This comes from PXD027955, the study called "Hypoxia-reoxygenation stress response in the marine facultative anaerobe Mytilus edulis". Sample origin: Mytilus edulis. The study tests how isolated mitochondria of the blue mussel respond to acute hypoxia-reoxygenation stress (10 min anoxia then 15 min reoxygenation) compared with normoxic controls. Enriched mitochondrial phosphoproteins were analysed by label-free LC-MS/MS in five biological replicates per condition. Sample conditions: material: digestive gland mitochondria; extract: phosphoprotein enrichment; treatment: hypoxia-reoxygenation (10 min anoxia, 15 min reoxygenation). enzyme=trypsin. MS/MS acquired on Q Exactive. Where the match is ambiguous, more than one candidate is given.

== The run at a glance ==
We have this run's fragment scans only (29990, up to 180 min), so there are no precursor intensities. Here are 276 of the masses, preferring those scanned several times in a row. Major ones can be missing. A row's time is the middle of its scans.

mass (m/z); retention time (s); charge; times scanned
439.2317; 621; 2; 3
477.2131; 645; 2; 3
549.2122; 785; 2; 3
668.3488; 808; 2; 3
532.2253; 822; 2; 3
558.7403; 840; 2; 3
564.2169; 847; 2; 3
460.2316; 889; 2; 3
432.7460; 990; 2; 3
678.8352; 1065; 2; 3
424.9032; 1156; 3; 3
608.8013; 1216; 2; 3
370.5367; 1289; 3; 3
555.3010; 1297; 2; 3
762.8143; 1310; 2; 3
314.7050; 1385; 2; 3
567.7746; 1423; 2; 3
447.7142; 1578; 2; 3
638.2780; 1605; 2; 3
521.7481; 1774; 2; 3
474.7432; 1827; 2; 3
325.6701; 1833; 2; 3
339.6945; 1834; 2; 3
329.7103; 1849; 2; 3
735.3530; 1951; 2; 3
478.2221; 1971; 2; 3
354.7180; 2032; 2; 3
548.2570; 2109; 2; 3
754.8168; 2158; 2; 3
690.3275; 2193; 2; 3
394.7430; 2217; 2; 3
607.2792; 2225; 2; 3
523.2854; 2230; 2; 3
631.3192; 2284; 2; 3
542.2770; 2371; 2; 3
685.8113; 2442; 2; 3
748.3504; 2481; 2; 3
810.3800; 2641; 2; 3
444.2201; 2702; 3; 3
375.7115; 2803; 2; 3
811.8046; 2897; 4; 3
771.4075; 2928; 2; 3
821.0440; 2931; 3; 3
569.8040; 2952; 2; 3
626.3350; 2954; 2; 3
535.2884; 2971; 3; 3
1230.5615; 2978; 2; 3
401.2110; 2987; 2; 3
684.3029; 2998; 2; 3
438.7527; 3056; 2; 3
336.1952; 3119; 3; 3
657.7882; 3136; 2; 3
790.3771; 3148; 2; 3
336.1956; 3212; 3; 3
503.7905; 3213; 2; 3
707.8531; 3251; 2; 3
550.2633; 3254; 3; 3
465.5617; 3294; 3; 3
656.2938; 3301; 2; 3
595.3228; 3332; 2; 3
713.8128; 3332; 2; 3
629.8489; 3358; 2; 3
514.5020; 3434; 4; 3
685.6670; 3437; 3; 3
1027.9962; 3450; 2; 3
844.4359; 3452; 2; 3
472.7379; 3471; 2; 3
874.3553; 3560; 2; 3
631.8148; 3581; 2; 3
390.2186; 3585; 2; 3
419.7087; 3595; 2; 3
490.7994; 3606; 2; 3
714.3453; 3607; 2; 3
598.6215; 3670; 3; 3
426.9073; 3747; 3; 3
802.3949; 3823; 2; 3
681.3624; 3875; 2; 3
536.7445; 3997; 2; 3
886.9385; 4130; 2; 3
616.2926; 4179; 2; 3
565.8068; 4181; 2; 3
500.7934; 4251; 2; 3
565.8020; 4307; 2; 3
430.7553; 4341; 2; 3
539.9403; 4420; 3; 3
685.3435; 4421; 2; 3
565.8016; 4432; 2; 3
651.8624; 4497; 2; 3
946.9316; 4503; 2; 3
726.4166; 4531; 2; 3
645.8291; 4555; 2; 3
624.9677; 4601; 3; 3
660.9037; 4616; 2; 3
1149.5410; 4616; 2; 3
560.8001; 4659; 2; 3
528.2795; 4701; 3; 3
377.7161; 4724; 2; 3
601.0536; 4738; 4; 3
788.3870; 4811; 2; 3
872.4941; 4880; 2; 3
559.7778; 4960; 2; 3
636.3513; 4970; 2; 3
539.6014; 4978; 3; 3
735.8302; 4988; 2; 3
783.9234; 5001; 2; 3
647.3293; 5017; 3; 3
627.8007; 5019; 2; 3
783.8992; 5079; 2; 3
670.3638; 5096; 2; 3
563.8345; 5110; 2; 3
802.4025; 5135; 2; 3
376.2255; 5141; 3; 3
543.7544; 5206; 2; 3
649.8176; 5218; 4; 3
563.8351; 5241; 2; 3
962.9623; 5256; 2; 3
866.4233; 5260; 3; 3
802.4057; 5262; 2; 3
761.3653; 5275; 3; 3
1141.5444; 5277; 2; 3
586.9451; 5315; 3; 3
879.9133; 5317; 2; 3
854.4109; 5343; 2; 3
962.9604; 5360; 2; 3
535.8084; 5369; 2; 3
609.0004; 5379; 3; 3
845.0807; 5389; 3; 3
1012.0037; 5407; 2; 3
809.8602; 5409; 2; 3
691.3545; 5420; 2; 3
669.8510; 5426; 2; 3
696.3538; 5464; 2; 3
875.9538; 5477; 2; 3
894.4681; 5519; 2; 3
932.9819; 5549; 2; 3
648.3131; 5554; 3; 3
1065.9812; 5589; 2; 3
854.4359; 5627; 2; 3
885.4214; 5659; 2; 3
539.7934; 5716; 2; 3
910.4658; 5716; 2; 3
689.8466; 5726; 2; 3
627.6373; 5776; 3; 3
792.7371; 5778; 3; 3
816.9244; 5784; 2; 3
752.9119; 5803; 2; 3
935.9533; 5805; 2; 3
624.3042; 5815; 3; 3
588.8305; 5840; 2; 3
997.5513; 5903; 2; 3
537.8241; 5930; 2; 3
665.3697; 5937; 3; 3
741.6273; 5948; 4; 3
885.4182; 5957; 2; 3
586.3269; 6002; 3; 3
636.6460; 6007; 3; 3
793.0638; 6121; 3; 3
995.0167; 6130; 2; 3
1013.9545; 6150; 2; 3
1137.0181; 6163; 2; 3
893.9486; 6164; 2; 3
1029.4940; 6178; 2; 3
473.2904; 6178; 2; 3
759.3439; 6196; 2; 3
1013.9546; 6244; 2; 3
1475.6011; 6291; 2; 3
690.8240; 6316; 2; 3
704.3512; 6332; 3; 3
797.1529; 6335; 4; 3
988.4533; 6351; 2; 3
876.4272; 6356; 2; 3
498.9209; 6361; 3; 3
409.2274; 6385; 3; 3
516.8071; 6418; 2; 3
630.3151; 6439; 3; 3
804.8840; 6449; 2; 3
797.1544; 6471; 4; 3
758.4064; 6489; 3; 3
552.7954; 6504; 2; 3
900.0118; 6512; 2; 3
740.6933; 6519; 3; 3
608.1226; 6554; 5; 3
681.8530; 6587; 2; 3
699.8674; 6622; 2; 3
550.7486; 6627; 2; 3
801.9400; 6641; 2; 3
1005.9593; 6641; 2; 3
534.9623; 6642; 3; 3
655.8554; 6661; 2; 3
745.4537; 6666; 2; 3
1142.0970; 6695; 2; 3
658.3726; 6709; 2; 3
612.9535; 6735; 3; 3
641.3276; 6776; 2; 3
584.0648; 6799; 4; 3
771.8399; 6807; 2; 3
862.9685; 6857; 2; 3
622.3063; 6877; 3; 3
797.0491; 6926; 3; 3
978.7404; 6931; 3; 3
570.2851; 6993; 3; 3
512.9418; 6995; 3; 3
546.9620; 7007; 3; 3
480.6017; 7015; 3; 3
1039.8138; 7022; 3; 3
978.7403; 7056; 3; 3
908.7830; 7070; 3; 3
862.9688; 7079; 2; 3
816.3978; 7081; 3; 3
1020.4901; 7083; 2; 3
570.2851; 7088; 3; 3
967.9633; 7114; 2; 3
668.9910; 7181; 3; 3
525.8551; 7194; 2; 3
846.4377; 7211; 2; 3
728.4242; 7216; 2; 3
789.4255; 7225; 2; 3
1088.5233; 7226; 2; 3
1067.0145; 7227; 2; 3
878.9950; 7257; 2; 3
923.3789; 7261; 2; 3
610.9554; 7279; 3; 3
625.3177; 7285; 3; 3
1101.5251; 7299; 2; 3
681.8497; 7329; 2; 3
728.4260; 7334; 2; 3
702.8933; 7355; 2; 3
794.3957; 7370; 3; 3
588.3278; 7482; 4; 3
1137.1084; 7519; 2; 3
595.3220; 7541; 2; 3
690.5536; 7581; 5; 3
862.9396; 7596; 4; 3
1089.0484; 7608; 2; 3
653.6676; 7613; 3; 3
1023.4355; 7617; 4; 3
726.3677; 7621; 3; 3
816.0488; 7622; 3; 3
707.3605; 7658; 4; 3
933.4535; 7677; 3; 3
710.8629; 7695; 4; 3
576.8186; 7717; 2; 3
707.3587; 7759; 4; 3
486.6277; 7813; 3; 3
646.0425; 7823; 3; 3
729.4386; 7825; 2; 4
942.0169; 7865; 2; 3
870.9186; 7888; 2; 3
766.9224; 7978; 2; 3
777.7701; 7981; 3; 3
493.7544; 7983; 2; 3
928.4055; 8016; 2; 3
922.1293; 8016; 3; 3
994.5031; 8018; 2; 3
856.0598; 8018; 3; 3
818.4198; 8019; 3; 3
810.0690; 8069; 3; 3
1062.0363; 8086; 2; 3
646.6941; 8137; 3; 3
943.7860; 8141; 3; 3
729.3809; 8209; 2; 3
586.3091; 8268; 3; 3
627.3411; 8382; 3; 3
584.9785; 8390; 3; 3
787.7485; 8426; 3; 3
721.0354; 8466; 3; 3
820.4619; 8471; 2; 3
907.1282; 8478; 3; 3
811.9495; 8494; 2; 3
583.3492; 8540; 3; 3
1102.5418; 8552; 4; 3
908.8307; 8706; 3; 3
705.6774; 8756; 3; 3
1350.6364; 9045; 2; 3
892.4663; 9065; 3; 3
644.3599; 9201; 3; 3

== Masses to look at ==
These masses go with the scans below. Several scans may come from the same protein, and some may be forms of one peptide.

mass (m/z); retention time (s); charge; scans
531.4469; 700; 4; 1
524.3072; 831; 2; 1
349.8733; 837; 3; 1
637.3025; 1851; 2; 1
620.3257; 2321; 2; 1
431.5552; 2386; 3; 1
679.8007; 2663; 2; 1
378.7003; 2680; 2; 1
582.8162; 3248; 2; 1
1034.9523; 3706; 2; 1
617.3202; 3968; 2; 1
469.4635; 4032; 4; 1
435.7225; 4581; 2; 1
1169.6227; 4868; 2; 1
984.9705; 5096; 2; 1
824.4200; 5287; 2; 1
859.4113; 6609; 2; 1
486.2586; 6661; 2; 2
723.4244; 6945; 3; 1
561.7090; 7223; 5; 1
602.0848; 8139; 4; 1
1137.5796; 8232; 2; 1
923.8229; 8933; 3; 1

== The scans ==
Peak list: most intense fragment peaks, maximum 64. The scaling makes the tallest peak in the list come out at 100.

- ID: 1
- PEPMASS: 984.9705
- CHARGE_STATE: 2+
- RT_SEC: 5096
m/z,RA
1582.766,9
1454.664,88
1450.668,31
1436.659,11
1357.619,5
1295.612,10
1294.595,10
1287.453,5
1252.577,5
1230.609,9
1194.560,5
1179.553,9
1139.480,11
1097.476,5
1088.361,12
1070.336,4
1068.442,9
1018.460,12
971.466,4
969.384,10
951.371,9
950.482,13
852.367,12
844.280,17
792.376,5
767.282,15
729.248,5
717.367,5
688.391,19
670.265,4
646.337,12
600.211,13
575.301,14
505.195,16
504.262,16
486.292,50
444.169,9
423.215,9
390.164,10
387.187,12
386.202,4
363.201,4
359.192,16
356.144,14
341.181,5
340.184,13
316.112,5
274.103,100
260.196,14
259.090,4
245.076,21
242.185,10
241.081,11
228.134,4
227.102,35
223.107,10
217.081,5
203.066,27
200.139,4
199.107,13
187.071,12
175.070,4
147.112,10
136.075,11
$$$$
Peptide candidates:
1) SDAIKPYEDFDTTPEIK (prob. 90%)
Interpreted peaks: 136.075 [immonium Y], 147.112 [y1], 175.070 [a2], 187.071 [int. DA], 199.107 [int. TP], 203.066 [b2], 217.081 [int. DT], 227.102 [int. PE], 242.185 [y2-H2O], 245.076 [int. ED], 260.196 [y2], 274.103 [b3], 340.184 [int. PEI], 359.192 [a4], 387.187 [b4], 390.164 [int. PYE], 486.292 [y4], 505.195 [int. PYED], 688.391 [y6], 767.282 [int. PYEDFD], 950.482 [y8], 1194.560 [y10], 1357.619 [y11], 1436.659 [y12-H2O], 1454.664 [y12], 1582.766 [y13]

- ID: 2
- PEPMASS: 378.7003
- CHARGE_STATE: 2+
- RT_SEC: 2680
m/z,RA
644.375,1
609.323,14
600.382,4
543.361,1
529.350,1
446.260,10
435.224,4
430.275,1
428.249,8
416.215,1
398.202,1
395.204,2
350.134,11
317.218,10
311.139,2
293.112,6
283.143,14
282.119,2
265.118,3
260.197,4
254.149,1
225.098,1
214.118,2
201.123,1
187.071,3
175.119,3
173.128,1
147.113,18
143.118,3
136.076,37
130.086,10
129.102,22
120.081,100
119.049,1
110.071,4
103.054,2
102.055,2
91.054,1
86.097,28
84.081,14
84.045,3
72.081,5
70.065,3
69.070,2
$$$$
Peptide candidates: no confident match

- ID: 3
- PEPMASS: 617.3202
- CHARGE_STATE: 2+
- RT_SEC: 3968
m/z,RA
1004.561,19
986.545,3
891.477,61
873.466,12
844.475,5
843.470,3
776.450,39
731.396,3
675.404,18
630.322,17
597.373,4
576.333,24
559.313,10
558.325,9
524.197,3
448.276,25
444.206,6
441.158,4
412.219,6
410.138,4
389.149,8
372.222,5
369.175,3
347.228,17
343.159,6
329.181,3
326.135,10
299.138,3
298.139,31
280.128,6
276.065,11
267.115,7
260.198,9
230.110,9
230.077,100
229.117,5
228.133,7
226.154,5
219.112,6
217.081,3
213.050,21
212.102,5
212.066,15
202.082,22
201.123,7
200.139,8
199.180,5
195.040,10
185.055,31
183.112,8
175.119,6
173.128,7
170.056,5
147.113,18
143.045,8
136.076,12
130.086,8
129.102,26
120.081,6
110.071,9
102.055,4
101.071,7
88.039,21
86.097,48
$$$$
Peptide candidates:
1) DNLDTVQTSLK (prob. 99%)
Interpreted peaks: 86.097 [immonium L/I], 88.039 [a1], 101.071 [immonium Q], 129.102 [y1-H2O], 130.086 [y1-NH3], 147.113 [y1], 173.128 [int. TV-CO], 183.112 [int. TV-H2O], 200.139 [int. NL-CO], 201.123 [int. TV], 202.082 [a2], 212.066 [b2-H2O], 213.050 [b2-NH3], 217.081 [int. DT], 228.133 [int. NL], 229.117 [int. LD], 230.077 [b2], 260.198 [y2], 326.135 [b3-NH3], 329.181 [int. TVQ], 343.159 [b3], 347.228 [y3], 441.158 [b4-NH3], 444.206 [int. NLDT], 448.276 [y4], 558.325 [y5-H2O], 559.313 [y5-NH3], 576.333 [y5], 675.404 [y6], 776.450 [y7], 873.466 [y8-H2O], 891.477 [y8], 986.545 [y9-H2O], 1004.561 [y9]

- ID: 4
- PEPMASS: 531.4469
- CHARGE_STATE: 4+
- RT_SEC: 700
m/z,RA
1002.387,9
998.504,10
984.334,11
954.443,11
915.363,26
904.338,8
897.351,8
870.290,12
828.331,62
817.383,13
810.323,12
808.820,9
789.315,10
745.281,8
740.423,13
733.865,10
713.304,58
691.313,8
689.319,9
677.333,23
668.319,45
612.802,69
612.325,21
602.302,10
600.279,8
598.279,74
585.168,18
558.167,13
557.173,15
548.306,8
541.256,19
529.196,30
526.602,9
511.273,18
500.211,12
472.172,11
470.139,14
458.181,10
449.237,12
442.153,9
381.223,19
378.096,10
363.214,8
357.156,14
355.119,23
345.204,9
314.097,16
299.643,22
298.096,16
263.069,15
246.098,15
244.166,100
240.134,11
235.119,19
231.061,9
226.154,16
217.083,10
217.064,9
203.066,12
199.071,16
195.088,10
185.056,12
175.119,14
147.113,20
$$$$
Peptide candidates:
1) M[+15.9949]DDEDDRNNSSDDGC[+57.0215]HPK (prob. 99%)
Interpreted peaks: 147.113 [y1], 185.056 [int. SD-H2O], 199.071 [b2-CH4SO], 203.066 [int. SD], 226.154 [y2-H2O], 231.061 [int. DD], 235.119 [int. HP], 244.166 [y2], 263.069 [b2], 298.096 [int. C[+57.0215]H], 299.643 [y5²⁺], 314.097 [b3-CH4SO], 355.119 [int. GC[+57.0215]H], 357.156 [y6²⁺], 363.214 [y3-H2O], 378.096 [b3], 381.223 [y3], 458.181 [y8²⁺], 541.256 [y4], 558.167 [b5-CH4SO], 598.279 [y5], 713.304 [y6], 808.820 [y14²⁺], 810.323 [y7-H2O], 828.331 [y7], 897.351 [y8-H2O], 915.363 [y8], 1002.387 [y9]

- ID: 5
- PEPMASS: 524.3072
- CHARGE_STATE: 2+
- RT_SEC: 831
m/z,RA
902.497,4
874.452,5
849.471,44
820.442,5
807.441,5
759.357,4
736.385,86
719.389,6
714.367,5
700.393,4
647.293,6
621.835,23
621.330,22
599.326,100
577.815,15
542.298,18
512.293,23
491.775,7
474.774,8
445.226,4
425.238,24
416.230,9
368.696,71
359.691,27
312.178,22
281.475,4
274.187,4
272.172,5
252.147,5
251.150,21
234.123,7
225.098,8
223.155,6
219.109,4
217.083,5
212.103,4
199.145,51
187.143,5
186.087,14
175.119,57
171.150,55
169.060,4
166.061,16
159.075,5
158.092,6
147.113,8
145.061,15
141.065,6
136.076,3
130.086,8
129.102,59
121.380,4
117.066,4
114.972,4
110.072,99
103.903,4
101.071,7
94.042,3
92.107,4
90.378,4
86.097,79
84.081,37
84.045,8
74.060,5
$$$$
Peptide candidates:
1) VVIHSSIHR (prob. 99%)
Interpreted peaks: 86.097 [immonium L/I], 110.072 [immonium H], 158.092 [y1-NH3], 171.150 [a2], 175.119 [y1], 199.145 [b2], 223.155 [int. IH-CO], 225.098 [int. HS], 251.150 [int. IH], 312.178 [y2], 359.691 [y6-H2O²⁺], 368.696 [y6²⁺], 416.230 [y7-H2O²⁺], 425.238 [y7²⁺], 474.774 [y8²⁺], 512.293 [y4], 599.326 [y5], 736.385 [y6], 849.471 [y7]

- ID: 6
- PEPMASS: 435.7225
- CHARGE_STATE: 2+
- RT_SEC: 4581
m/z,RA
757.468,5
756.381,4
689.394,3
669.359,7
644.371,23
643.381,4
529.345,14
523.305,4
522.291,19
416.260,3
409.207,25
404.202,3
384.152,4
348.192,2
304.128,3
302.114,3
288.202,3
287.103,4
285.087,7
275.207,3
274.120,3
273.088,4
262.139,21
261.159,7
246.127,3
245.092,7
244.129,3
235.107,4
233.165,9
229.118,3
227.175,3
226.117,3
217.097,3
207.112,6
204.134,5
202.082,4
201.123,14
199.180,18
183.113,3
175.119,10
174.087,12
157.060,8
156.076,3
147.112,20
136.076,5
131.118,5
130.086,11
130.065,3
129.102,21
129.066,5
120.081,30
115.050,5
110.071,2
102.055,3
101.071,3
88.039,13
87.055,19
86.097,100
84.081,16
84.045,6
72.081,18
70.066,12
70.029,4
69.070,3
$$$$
Peptide candidates:
1) NSFLFDK (prob. 99%)
Interpreted peaks: 84.081 [immonium K-NH3], 86.097 [immonium L/I], 87.055 [a1], 88.039 [immonium D], 120.081 [immonium F], 129.102 [y1-H2O], 130.086 [y1-NH3], 147.112 [y1], 174.087 [a2], 202.082 [b2], 207.112 [int. SF-CO], 217.097 [int. SF-H2O], 233.165 [int. FL-CO], 235.107 [int. SF], 244.129 [y2-H2O], 261.159 [int. FL], 262.139 [y2], 348.192 [int. SFL], 409.207 [y3], 522.291 [y4], 669.359 [y5]

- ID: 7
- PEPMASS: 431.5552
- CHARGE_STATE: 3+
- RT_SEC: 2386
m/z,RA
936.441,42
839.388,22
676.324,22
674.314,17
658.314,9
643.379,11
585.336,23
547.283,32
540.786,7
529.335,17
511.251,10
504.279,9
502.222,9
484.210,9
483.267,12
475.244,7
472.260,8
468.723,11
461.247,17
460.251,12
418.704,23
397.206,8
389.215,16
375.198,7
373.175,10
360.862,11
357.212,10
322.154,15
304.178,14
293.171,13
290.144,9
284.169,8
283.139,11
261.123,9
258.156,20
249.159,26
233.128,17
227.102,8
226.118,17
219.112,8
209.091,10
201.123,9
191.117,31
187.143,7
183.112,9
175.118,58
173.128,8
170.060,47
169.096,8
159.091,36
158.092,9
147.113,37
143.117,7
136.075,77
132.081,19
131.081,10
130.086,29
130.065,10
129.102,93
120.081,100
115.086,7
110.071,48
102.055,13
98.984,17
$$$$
Peptide candidates:
1) IDKPYESAVDR (prob. 99%)
Interpreted peaks: 102.055 [immonium E], 136.075 [immonium Y], 158.092 [y1-NH3], 175.118 [y1], 201.123 [a2], 290.144 [y2], 357.212 [b3], 389.215 [y3], 460.251 [y4], 468.723 [y8²⁺], 547.283 [y5], 658.314 [y6-H2O], 676.324 [y6], 839.388 [y7], 936.441 [y8]

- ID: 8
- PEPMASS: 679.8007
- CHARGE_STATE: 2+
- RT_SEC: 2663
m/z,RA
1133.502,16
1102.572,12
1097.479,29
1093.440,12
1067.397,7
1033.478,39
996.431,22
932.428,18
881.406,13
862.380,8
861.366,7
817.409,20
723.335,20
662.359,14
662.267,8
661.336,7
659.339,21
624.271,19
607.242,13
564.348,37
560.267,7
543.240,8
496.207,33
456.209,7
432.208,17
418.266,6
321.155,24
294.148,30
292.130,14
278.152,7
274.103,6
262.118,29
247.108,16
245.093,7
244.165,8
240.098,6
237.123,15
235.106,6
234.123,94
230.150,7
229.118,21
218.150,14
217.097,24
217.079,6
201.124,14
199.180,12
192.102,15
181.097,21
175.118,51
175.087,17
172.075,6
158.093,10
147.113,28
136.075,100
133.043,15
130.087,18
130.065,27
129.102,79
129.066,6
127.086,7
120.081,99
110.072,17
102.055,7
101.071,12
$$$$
Peptide candidates:
1) NFTDSAVQSDM[+15.9949]K (prob. 99%)
Interpreted peaks: 101.071 [immonium Q], 120.081 [immonium F], 129.102 [y1-H2O], 130.087 [y1-NH3], 147.113 [y1], 230.150 [y2-CH4SO], 234.123 [a2], 245.093 [b2-NH3], 262.118 [b2], 274.103 [int. DSA], 294.148 [y2], 432.208 [y4-CH4SO], 496.207 [y4], 560.267 [y5-CH4SO], 607.242 [y5-NH3], 624.271 [y5], 659.339 [y6-CH4SO], 723.335 [y6], 817.409 [y8-CH4SO], 881.406 [y8], 932.428 [y9-CH4SO], 996.431 [y9], 1033.478 [y10-CH4SO], 1097.479 [y10]

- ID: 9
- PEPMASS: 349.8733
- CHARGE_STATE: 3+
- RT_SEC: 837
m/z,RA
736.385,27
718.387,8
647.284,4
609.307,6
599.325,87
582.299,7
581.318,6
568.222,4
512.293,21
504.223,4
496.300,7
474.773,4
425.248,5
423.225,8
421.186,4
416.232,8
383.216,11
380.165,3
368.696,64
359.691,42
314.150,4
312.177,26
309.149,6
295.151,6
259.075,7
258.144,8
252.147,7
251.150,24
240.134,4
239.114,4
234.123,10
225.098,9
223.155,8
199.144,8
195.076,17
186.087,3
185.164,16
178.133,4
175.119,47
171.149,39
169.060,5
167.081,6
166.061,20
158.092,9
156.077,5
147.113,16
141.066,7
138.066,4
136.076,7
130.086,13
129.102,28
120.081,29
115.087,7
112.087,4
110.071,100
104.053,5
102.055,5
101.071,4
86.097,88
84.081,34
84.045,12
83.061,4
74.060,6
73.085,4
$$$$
The same neutral mass as scan 5, at another charge and at about the same time. Recurring here: scan 5's b2, y1, y2, y4, y5, y6, y6²⁺ and y8²⁺.
Peptide candidates:
1) VVIHSSIHR (prob. 99%)
Interpreted peaks: 86.097 [immonium L/I], 110.071 [immonium H], 112.087 [immonium R-NH3], 158.092 [y1-NH3], 171.149 [a2], 175.119 [y1], 199.144 [b2], 223.155 [int. IH-CO], 225.098 [int. HS], 251.150 [int. IH], 295.151 [y2-NH3], 312.177 [y2], 359.691 [y6-H2O²⁺], 368.696 [y6²⁺], 416.232 [y7-H2O²⁺], 474.773 [y8²⁺], 512.293 [y4], 581.318 [y5-H2O], 582.299 [y5-NH3], 599.325 [y5], 736.385 [y6]

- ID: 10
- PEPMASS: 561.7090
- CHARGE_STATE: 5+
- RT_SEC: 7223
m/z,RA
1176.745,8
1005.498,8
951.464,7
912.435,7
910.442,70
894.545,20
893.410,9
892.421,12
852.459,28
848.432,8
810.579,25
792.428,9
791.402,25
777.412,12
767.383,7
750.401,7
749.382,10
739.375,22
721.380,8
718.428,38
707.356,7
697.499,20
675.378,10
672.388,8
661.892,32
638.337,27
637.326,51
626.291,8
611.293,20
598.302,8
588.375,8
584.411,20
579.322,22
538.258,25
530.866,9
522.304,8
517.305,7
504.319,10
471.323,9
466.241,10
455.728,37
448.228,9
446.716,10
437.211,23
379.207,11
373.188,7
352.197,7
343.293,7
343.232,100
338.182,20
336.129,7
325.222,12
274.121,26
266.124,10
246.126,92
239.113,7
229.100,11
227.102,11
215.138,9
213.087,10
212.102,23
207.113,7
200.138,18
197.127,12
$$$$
Peptide candidates:
1) C[+57.0215]IVTHLADPNTFLM[+15.9949]DHLLLLKPVK (prob. 99%)
Interpreted peaks: 197.127 [int. PV], 212.102 [int. PN], 213.087 [int. DP], 239.113 [int. TH], 246.126 [a2], 274.121 [b2], 325.222 [y3-H2O], 338.182 [int. VTH], 343.232 [y3], 352.197 [int. THL], 373.188 [b3], 437.211 [int. HLAD], 446.716 [b8-H2O²⁺], 455.728 [b8²⁺], 471.323 [y4], 530.866 [y9²⁺], 584.411 [y5], 588.375 [y10²⁺], 611.293 [b5], 661.892 [y11²⁺], 697.499 [y6], 718.428 [y12²⁺], 777.412 [b7-H2O], 810.579 [y7], 892.421 [b8-H2O], 910.442 [b8]

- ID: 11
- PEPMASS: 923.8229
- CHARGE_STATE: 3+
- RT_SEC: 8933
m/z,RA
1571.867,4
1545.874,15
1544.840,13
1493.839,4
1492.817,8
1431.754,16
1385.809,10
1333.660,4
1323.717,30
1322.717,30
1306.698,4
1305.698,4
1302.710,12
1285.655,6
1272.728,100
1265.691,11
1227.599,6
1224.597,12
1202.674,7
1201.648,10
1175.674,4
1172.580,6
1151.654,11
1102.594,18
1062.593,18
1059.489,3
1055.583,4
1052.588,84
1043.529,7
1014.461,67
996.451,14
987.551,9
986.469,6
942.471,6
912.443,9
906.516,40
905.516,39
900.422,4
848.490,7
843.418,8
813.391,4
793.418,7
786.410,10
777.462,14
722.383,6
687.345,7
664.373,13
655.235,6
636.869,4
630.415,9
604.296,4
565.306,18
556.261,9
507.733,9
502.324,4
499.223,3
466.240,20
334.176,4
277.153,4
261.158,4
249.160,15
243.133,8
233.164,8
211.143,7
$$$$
Peptide candidates:
1) FIVHSDNSNPLLETVDDLEKEILK picked at isotope +1 (prob. 99%)
Interpreted peaks: 233.164 [a2], 261.158 [b2], 499.223 [b9-NH3²⁺], 502.324 [y4], 507.733 [b9²⁺], 556.261 [b10²⁺], 604.296 [b11-NH3²⁺], 630.415 [y5], 813.391 [b7], 900.422 [b8], 986.469 [a9], 996.451 [b9-H2O], 1014.461 [b9], 1102.594 [y9], 1224.597 [b11], 1302.710 [y11], 1431.754 [y12], 1544.840 [y13]

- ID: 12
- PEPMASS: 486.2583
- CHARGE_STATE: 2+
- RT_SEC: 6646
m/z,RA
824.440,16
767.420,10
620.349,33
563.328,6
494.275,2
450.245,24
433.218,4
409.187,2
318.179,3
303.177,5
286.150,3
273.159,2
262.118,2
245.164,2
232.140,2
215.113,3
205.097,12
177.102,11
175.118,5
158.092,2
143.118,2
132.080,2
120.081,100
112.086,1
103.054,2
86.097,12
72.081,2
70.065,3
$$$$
Peptide candidates:
1) FGFGIFAGR (prob. 99%)
Interpreted peaks: 86.097 [immonium L/I], 112.086 [immonium R-NH3], 120.081 [immonium F], 158.092 [y1-NH3], 175.118 [y1], 177.102 [a2], 205.097 [b2], 215.113 [y2-NH3], 232.140 [y2], 262.118 [int. GFG], 286.150 [y3-NH3], 303.177 [y3], 318.179 [int. FGI], 409.187 [b4], 433.218 [y4-NH3], 450.245 [y4], 563.328 [y5], 620.349 [y6], 767.420 [y7], 824.440 [y8]

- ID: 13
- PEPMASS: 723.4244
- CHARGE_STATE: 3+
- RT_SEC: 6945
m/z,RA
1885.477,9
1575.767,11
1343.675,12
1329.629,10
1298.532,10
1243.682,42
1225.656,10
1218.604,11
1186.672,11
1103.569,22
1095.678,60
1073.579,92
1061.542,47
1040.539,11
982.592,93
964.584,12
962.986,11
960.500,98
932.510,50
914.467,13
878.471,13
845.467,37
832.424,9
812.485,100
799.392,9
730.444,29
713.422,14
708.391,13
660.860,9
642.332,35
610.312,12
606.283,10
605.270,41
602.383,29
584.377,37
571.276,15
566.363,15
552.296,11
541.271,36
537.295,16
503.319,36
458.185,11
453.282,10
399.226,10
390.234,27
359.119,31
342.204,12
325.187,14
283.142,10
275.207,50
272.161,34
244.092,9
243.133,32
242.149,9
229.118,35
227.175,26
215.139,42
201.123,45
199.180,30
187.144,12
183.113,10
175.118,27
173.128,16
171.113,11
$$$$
Peptide candidates:
1) KLQTIIDLGLLDDQVIDKK (prob. 99%)
Interpreted peaks: 171.113 [int. LG], 187.144 [int. TI-CO], 199.180 [int. II-CO], 201.123 [int. ID-CO], 215.139 [int. TI], 227.175 [int. II], 229.118 [int. ID], 242.149 [int. LQ], 244.092 [int. DQ], 275.207 [y2], 342.204 [int. IID], 359.119 [int. DDQ], 390.234 [y3], 399.226 [int. IDLG], 453.282 [b4-H2O], 458.185 [int. DDQV], 503.319 [y4], 537.295 [y9²⁺], 566.363 [b5-H2O], 584.377 [b5], 602.383 [y5], 713.422 [y6-NH3], 730.444 [y6], 812.485 [b7], 845.467 [y7], 960.500 [y8], 964.584 [b9-H2O], 982.592 [b9], 1073.579 [y9], 1095.678 [b10], 1186.672 [y10], 1243.682 [y11]

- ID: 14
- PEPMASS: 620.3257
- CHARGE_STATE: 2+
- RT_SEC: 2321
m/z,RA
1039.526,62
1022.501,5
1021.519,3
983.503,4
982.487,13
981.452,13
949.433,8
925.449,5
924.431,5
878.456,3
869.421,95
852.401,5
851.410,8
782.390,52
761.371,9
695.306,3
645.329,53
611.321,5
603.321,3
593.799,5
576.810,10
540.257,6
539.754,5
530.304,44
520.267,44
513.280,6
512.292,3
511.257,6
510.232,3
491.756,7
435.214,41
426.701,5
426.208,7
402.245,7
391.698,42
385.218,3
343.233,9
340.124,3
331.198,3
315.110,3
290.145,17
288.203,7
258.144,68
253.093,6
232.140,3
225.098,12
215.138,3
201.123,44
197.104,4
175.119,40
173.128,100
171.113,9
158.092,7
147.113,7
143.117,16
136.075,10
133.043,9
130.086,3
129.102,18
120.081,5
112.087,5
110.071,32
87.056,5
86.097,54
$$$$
Peptide candidates:
1) SLGLSHDQNLR (prob. 99%)
Interpreted peaks: 86.097 [immonium L/I], 87.056 [immonium N], 110.071 [immonium H], 112.087 [immonium R-NH3], 143.117 [int. LG-CO], 158.092 [y1-NH3], 171.113 [int. LG], 173.128 [a2], 175.119 [y1], 197.104 [int. SH-CO], 201.123 [b2], 225.098 [int. SH], 253.093 [int. HD], 258.144 [b3], 288.203 [y2], 340.124 [int. SHD], 385.218 [y3-NH3], 391.698 [y6²⁺], 402.245 [y3], 426.208 [y7-H2O²⁺], 426.701 [y7-NH3²⁺], 435.214 [y7²⁺], 491.756 [y8²⁺], 511.257 [y9-H2O²⁺], 512.292 [y4-H2O], 513.280 [y4-NH3], 520.267 [y9²⁺], 530.304 [y4], 576.810 [y10²⁺], 611.321 [p-H2O²⁺], 645.329 [y5], 782.390 [y6], 851.410 [y7-H2O], 852.401 [y7-NH3], 869.421 [y7], 1021.519 [y9-H2O], 1022.501 [y9-NH3], 1039.526 [y9]

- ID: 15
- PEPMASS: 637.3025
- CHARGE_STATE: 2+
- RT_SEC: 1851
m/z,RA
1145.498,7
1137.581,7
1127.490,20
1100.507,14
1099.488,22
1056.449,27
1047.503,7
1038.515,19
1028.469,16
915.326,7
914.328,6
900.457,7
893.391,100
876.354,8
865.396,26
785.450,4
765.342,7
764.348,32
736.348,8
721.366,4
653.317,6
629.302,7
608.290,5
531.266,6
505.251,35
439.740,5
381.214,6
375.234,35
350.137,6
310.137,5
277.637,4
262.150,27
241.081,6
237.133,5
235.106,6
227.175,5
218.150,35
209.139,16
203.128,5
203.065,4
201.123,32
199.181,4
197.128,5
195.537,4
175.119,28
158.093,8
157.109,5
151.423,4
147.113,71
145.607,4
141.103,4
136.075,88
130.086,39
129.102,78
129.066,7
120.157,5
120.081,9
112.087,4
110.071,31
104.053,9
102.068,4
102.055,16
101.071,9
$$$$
Peptide candidates:
1) RAYNMQEYAK (prob. 99%)
Interpreted peaks: 101.071 [immonium Q], 102.055 [immonium E], 104.053 [immonium M], 112.087 [immonium R-NH3], 129.102 [y1-H2O], 130.086 [y1-NH3], 136.075 [immonium Y], 147.113 [y1], 201.123 [y2-NH3], 218.150 [y2], 235.106 [int. AY], 310.137 [b5-NH3²⁺], 381.214 [y3], 505.251 [b4], 764.348 [b6], 865.396 [a7], 893.391 [b7], 1056.449 [b8], 1099.488 [y9-H2O], 1127.490 [b9]

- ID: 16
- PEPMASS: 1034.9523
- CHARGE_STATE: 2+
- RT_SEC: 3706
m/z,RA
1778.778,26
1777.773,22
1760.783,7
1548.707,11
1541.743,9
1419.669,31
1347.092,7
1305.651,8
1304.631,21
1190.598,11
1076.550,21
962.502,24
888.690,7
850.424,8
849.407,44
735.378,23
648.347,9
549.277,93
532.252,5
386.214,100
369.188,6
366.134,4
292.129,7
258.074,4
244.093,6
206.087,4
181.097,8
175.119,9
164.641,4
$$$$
Peptide candidates:
1) YQDNEDNNNINSVYPNR (prob. 99%)
Interpreted peaks: 175.119 [y1], 244.093 [int. QD], 292.129 [b2], 369.188 [y3-NH3], 386.214 [y3], 532.252 [y4-NH3], 549.277 [y4], 648.347 [y5], 735.378 [y6], 962.502 [y8], 1076.550 [y9], 1190.598 [y10], 1304.631 [y11], 1419.669 [y12], 1548.707 [y13], 1777.773 [y15], 1778.778 [y15 M+1]

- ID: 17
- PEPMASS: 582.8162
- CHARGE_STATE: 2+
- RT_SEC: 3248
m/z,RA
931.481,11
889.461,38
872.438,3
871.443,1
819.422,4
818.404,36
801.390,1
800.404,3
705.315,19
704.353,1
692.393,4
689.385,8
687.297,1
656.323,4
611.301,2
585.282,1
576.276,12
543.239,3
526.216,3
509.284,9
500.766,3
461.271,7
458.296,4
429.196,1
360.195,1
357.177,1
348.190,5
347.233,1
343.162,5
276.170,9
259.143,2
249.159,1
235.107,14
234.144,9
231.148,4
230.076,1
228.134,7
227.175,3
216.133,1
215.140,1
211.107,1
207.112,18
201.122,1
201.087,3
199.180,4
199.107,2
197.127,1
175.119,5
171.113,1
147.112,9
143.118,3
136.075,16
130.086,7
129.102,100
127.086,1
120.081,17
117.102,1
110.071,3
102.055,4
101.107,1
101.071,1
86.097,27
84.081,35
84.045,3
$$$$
Peptide candidates:
1) FKAELDNLSK (prob. 99%)
Interpreted peaks: 84.045 [immonium E-H2O], 84.081 [immonium K-NH3], 86.097 [immonium L/I], 101.107 [immonium K], 102.055 [immonium E], 120.081 [immonium F], 129.102 [y1-H2O], 130.086 [y1-NH3], 147.112 [y1], 216.133 [y2-H2O], 234.144 [y2], 259.143 [b2-NH3], 276.170 [b2], 343.162 [int. LDN], 347.233 [y3], 429.196 [int. AELD], 461.271 [y4], 509.284 [y9²⁺], 689.385 [y6], 704.353 [b6], 818.404 [b7], 871.443 [y8-H2O], 872.438 [y8-NH3], 889.461 [y8], 931.481 [b8]

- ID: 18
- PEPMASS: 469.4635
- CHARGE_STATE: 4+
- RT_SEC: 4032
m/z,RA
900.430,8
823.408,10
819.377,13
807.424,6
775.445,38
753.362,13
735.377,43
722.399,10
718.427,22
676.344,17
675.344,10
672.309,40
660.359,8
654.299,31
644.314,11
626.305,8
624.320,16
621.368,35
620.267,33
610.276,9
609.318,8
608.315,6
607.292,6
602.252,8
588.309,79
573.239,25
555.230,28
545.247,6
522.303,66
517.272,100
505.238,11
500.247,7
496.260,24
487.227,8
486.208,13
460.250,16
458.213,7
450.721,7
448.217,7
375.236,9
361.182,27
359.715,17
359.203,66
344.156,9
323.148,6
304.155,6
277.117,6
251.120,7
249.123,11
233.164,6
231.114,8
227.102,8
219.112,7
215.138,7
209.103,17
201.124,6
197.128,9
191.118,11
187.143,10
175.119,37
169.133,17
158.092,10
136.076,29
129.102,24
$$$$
Peptide candidates:
1) DGGKFDPEEFEQHPSR (prob. 99%)
Interpreted peaks: 158.092 [y1-NH3], 175.119 [y1], 359.203 [y3], 448.217 [int. GKFD], 450.721 [y7²⁺], 487.227 [b5-H2O], 496.260 [y4], 505.238 [b5], 602.252 [b6-H2O], 607.292 [y5-NH3], 620.267 [b6], 624.320 [y5], 753.362 [y6], 900.430 [y7]

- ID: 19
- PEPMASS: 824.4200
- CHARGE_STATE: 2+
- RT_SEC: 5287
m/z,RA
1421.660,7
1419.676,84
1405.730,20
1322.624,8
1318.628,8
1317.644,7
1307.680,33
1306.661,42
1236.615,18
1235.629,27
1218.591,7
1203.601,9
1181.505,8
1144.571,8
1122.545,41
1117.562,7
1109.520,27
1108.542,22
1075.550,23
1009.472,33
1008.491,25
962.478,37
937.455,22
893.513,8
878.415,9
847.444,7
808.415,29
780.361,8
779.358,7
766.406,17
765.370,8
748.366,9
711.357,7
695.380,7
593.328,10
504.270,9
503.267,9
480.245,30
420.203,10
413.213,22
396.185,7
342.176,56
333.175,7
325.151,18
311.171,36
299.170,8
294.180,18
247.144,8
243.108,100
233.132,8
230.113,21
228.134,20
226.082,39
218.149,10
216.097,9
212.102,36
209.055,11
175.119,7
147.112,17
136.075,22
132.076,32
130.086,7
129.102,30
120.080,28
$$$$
Peptide candidates:
1) NQVALNAENTIFDAK (prob. 99%)
Interpreted peaks: 120.080 [immonium F], 129.102 [y1-H2O], 130.086 [y1-NH3], 147.112 [y1], 216.097 [int. NT], 218.149 [y2], 226.082 [b2-NH3], 228.134 [int. QV], 243.108 [b2], 299.170 [int. QVA], 325.151 [b3-NH3], 333.175 [y3], 342.176 [b3], 396.185 [b4-NH3], 413.213 [b4], 480.245 [y4], 593.328 [y5], 808.415 [y7], 937.455 [y8], 1008.491 [y9], 1122.545 [y10], 1218.591 [y11-NH3], 1235.629 [y11], 1306.661 [y12], 1405.730 [y13]

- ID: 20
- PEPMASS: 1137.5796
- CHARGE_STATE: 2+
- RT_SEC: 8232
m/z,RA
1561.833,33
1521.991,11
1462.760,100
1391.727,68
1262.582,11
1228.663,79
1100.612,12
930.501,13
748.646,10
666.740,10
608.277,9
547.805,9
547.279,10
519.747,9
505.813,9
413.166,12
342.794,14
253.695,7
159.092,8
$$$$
Peptide candidates:
1) SVNPDEAVAYGAAVQAAILSGDR (prob. 90%)
Interpreted peaks: 413.166 [int. PDEA], 547.279 [y5], 930.501 [y9], 1100.612 [y11], 1228.663 [y13], 1391.727 [y14], 1462.760 [y15], 1561.833 [y16]

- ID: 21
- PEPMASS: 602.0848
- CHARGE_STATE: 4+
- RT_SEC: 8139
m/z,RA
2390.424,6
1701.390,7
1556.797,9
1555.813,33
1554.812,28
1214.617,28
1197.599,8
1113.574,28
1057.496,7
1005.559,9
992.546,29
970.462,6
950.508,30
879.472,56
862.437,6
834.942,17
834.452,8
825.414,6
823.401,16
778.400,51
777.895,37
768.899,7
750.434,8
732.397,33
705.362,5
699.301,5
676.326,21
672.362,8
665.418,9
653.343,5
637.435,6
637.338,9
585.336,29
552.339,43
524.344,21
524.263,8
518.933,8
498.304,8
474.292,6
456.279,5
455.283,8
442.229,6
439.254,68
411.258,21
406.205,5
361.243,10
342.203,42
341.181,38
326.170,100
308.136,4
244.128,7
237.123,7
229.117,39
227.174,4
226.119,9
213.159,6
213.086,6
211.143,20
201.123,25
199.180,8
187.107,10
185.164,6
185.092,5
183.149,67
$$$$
Peptide candidates:
1) SVPIDLLLPDKTYAFFSHTIK (prob. 99%)
Interpreted peaks: 187.107 [b2], 326.170 [int. PID], 341.181 [int. PDK], 342.203 [int. IDL], 361.243 [y3], 439.254 [int. PIDL], 442.229 [int. PDKT], 455.283 [int. IDLL], 498.304 [y4], 518.933 [y13³⁺], 552.339 [int. PIDLL], 585.336 [y5], 665.418 [int. PIDLLL], 676.326 [int. PDKTYA], 732.397 [y6], 768.899 [y13-H2O²⁺], 777.895 [y13²⁺], 778.400 [y13²⁺ M+1], 834.452 [y14²⁺], 862.437 [y7-NH3], 879.472 [y7], 950.508 [y8], 1113.574 [y9], 1197.599 [y10-NH3], 1214.617 [y10], 1554.812 [y13], 1555.813 [y13 M+1]

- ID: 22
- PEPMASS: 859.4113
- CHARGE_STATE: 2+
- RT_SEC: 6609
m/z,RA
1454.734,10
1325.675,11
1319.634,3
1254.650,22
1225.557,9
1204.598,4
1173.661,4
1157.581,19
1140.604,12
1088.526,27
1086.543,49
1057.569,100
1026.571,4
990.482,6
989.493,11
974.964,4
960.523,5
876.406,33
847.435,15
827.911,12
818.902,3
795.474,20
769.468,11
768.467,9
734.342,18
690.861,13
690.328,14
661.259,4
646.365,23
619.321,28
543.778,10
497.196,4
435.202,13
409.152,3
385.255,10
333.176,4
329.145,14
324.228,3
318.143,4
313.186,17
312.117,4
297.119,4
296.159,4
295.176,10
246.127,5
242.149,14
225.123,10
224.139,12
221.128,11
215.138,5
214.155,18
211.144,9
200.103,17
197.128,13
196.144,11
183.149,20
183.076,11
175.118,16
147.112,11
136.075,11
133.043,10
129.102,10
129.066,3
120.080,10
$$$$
Peptide candidates:
1) AQEANM[+15.9949]PLLDAIMER (prob. 90%)
Interpreted peaks: 175.118 [y1], 183.076 [b2-NH3], 200.103 [b2], 312.117 [b3-NH3], 324.228 [int. PLL], 329.145 [b3], 435.202 [y3], 497.196 [b5-NH3], 619.321 [y5], 661.259 [b6], 734.342 [y6], 847.435 [y7], 960.523 [y8], 1057.569 [y9], 1140.604 [y10-CH4SO], 1204.598 [y10], 1254.650 [y11-CH4SO], 1454.734 [y13-CH4SO]

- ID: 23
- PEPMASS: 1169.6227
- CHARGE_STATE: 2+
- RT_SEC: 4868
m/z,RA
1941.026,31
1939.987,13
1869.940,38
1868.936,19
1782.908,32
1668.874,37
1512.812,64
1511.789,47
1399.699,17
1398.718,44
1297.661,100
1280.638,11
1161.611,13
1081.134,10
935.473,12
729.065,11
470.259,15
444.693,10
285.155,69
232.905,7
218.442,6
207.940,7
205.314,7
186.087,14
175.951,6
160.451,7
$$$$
Peptide candidates:
1) NAVIASNGVLTPNHQYIQELR picked at isotope +1 (prob. 50%)
2) NAVIASN[+0.9840]GVLTPNHQYIQELR (prob. 40%)
Interpreted peaks under the best match: 186.087 [b2], 285.155 [b3], 1280.638 [y10-NH3], 1297.661 [y10], 1398.718 [y11], 1511.789 [y12], 1939.987 [y17]

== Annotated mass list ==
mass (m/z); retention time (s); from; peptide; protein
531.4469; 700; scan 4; M[+15.9949]DDEDDRNNSSDDGC[+57.0215]HPK; Apextrin C-terminal domain-containing protein (A0A8S3S184)
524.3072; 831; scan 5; VVIHSSIHR; EIF3M (A0A8S3PUC6)
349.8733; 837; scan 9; VVIHSSIHR; EIF3M (A0A8S3PUC6)
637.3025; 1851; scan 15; RAYNMQEYAK; AASS (A0A8S3PRE3)
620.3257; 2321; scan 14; SLGLSHDQNLR; EIF3M (A0A8S3PUC6)
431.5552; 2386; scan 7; IDKPYESAVDR; Flavin reductase like domain-containing protein (A0A8S3SWM5)
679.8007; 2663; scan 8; NFTDSAVQSDM[+15.9949]K; HSPA1s (A0A8S3UQK8)
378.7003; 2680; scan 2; no label; -
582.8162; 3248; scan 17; FKAELDNLSK; AASS (A0A8S3PRE3)
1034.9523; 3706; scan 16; YQDNEDNNNINSVYPNR; a variant or close relative of Apextrin C-terminal domain-containing protein (A0A8S3S184)
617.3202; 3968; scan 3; DNLDTVQTSLK; EIF3M (A0A8S3PUC6)
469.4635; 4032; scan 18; DGGKFDPEEFEQHPSR; AASS (A0A8S3PRE3)
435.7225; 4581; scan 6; NSFLFDK; Flavin reductase like domain-containing protein (A0A8S3SWM5)
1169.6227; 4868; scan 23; NAVIASNGVLTPNHQYIQELR picked at isotope +1 (uncertain); AASS (A0A8S3PRE3)
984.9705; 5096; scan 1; SDAIKPYEDFDTTPEIK; AASS (A0A8S3PRE3)
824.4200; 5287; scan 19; NQVALNAENTIFDAK; HSPA1s (A0A8S3UQK8)
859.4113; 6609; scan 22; AQEANM[+15.9949]PLLDAIMER; AASS (A0A8S3PRE3)
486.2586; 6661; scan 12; FGFGIFAGR; Chromo domain-containing protein (A0A8S3S538)
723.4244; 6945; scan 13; KLQTIIDLGLLDDQVIDKK; AASS (A0A8S3PRE3)
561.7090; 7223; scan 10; C[+57.0215]IVTHLADPNTFLM[+15.9949]DHLLLLKPVK; EIF3M (A0A8S3PUC6)
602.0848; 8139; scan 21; SVPIDLLLPDKTYAFFSHTIK; AASS (A0A8S3PRE3)
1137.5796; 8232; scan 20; SVNPDEAVAYGAAVQAAILSGDR; HSPA1s (A0A8S3UQK8)
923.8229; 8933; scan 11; FIVHSDNSNPLLETVDDLEKEILK picked at isotope +1; ADPGK (A0A8S3THE2)

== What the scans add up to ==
- Scans 1, 13, 15, 17, 18, 21, 22 and 23: 8 peptides of AASS (MEDL_1587, A0A8S3PRE3). These scans cover residues 73-82, 102-137, 283-298, 438-475, 524-533 and 804-822 of its 939 residues.
- Scans 3, 5, 9, 10 and 14: 4 peptides of EIF3M (MEDL_783, A0A8S3PUC6). These scans cover residues 152-175, 210-220, 277-285 and 304-314 of its 327 residues.
- Scans 4 and 16: 2 peptides of Apextrin C-terminal domain-containing protein (MEDL_28642, A0A8S3S184) or of its close relatives.
- Scans 6 and 7: 2 peptides of Flavin reductase like domain-containing protein (MEDL_34608, A0A8S3SWM5). These scans cover residues 108-118 and 372-378 of its 409 residues.
- Scans 8, 19 and 20: 3 peptides of HSPA1s (MEDL_59874, A0A8S3UQK8). These scans cover residues 365-379, 385-396 and 671-693 of its 907 residues.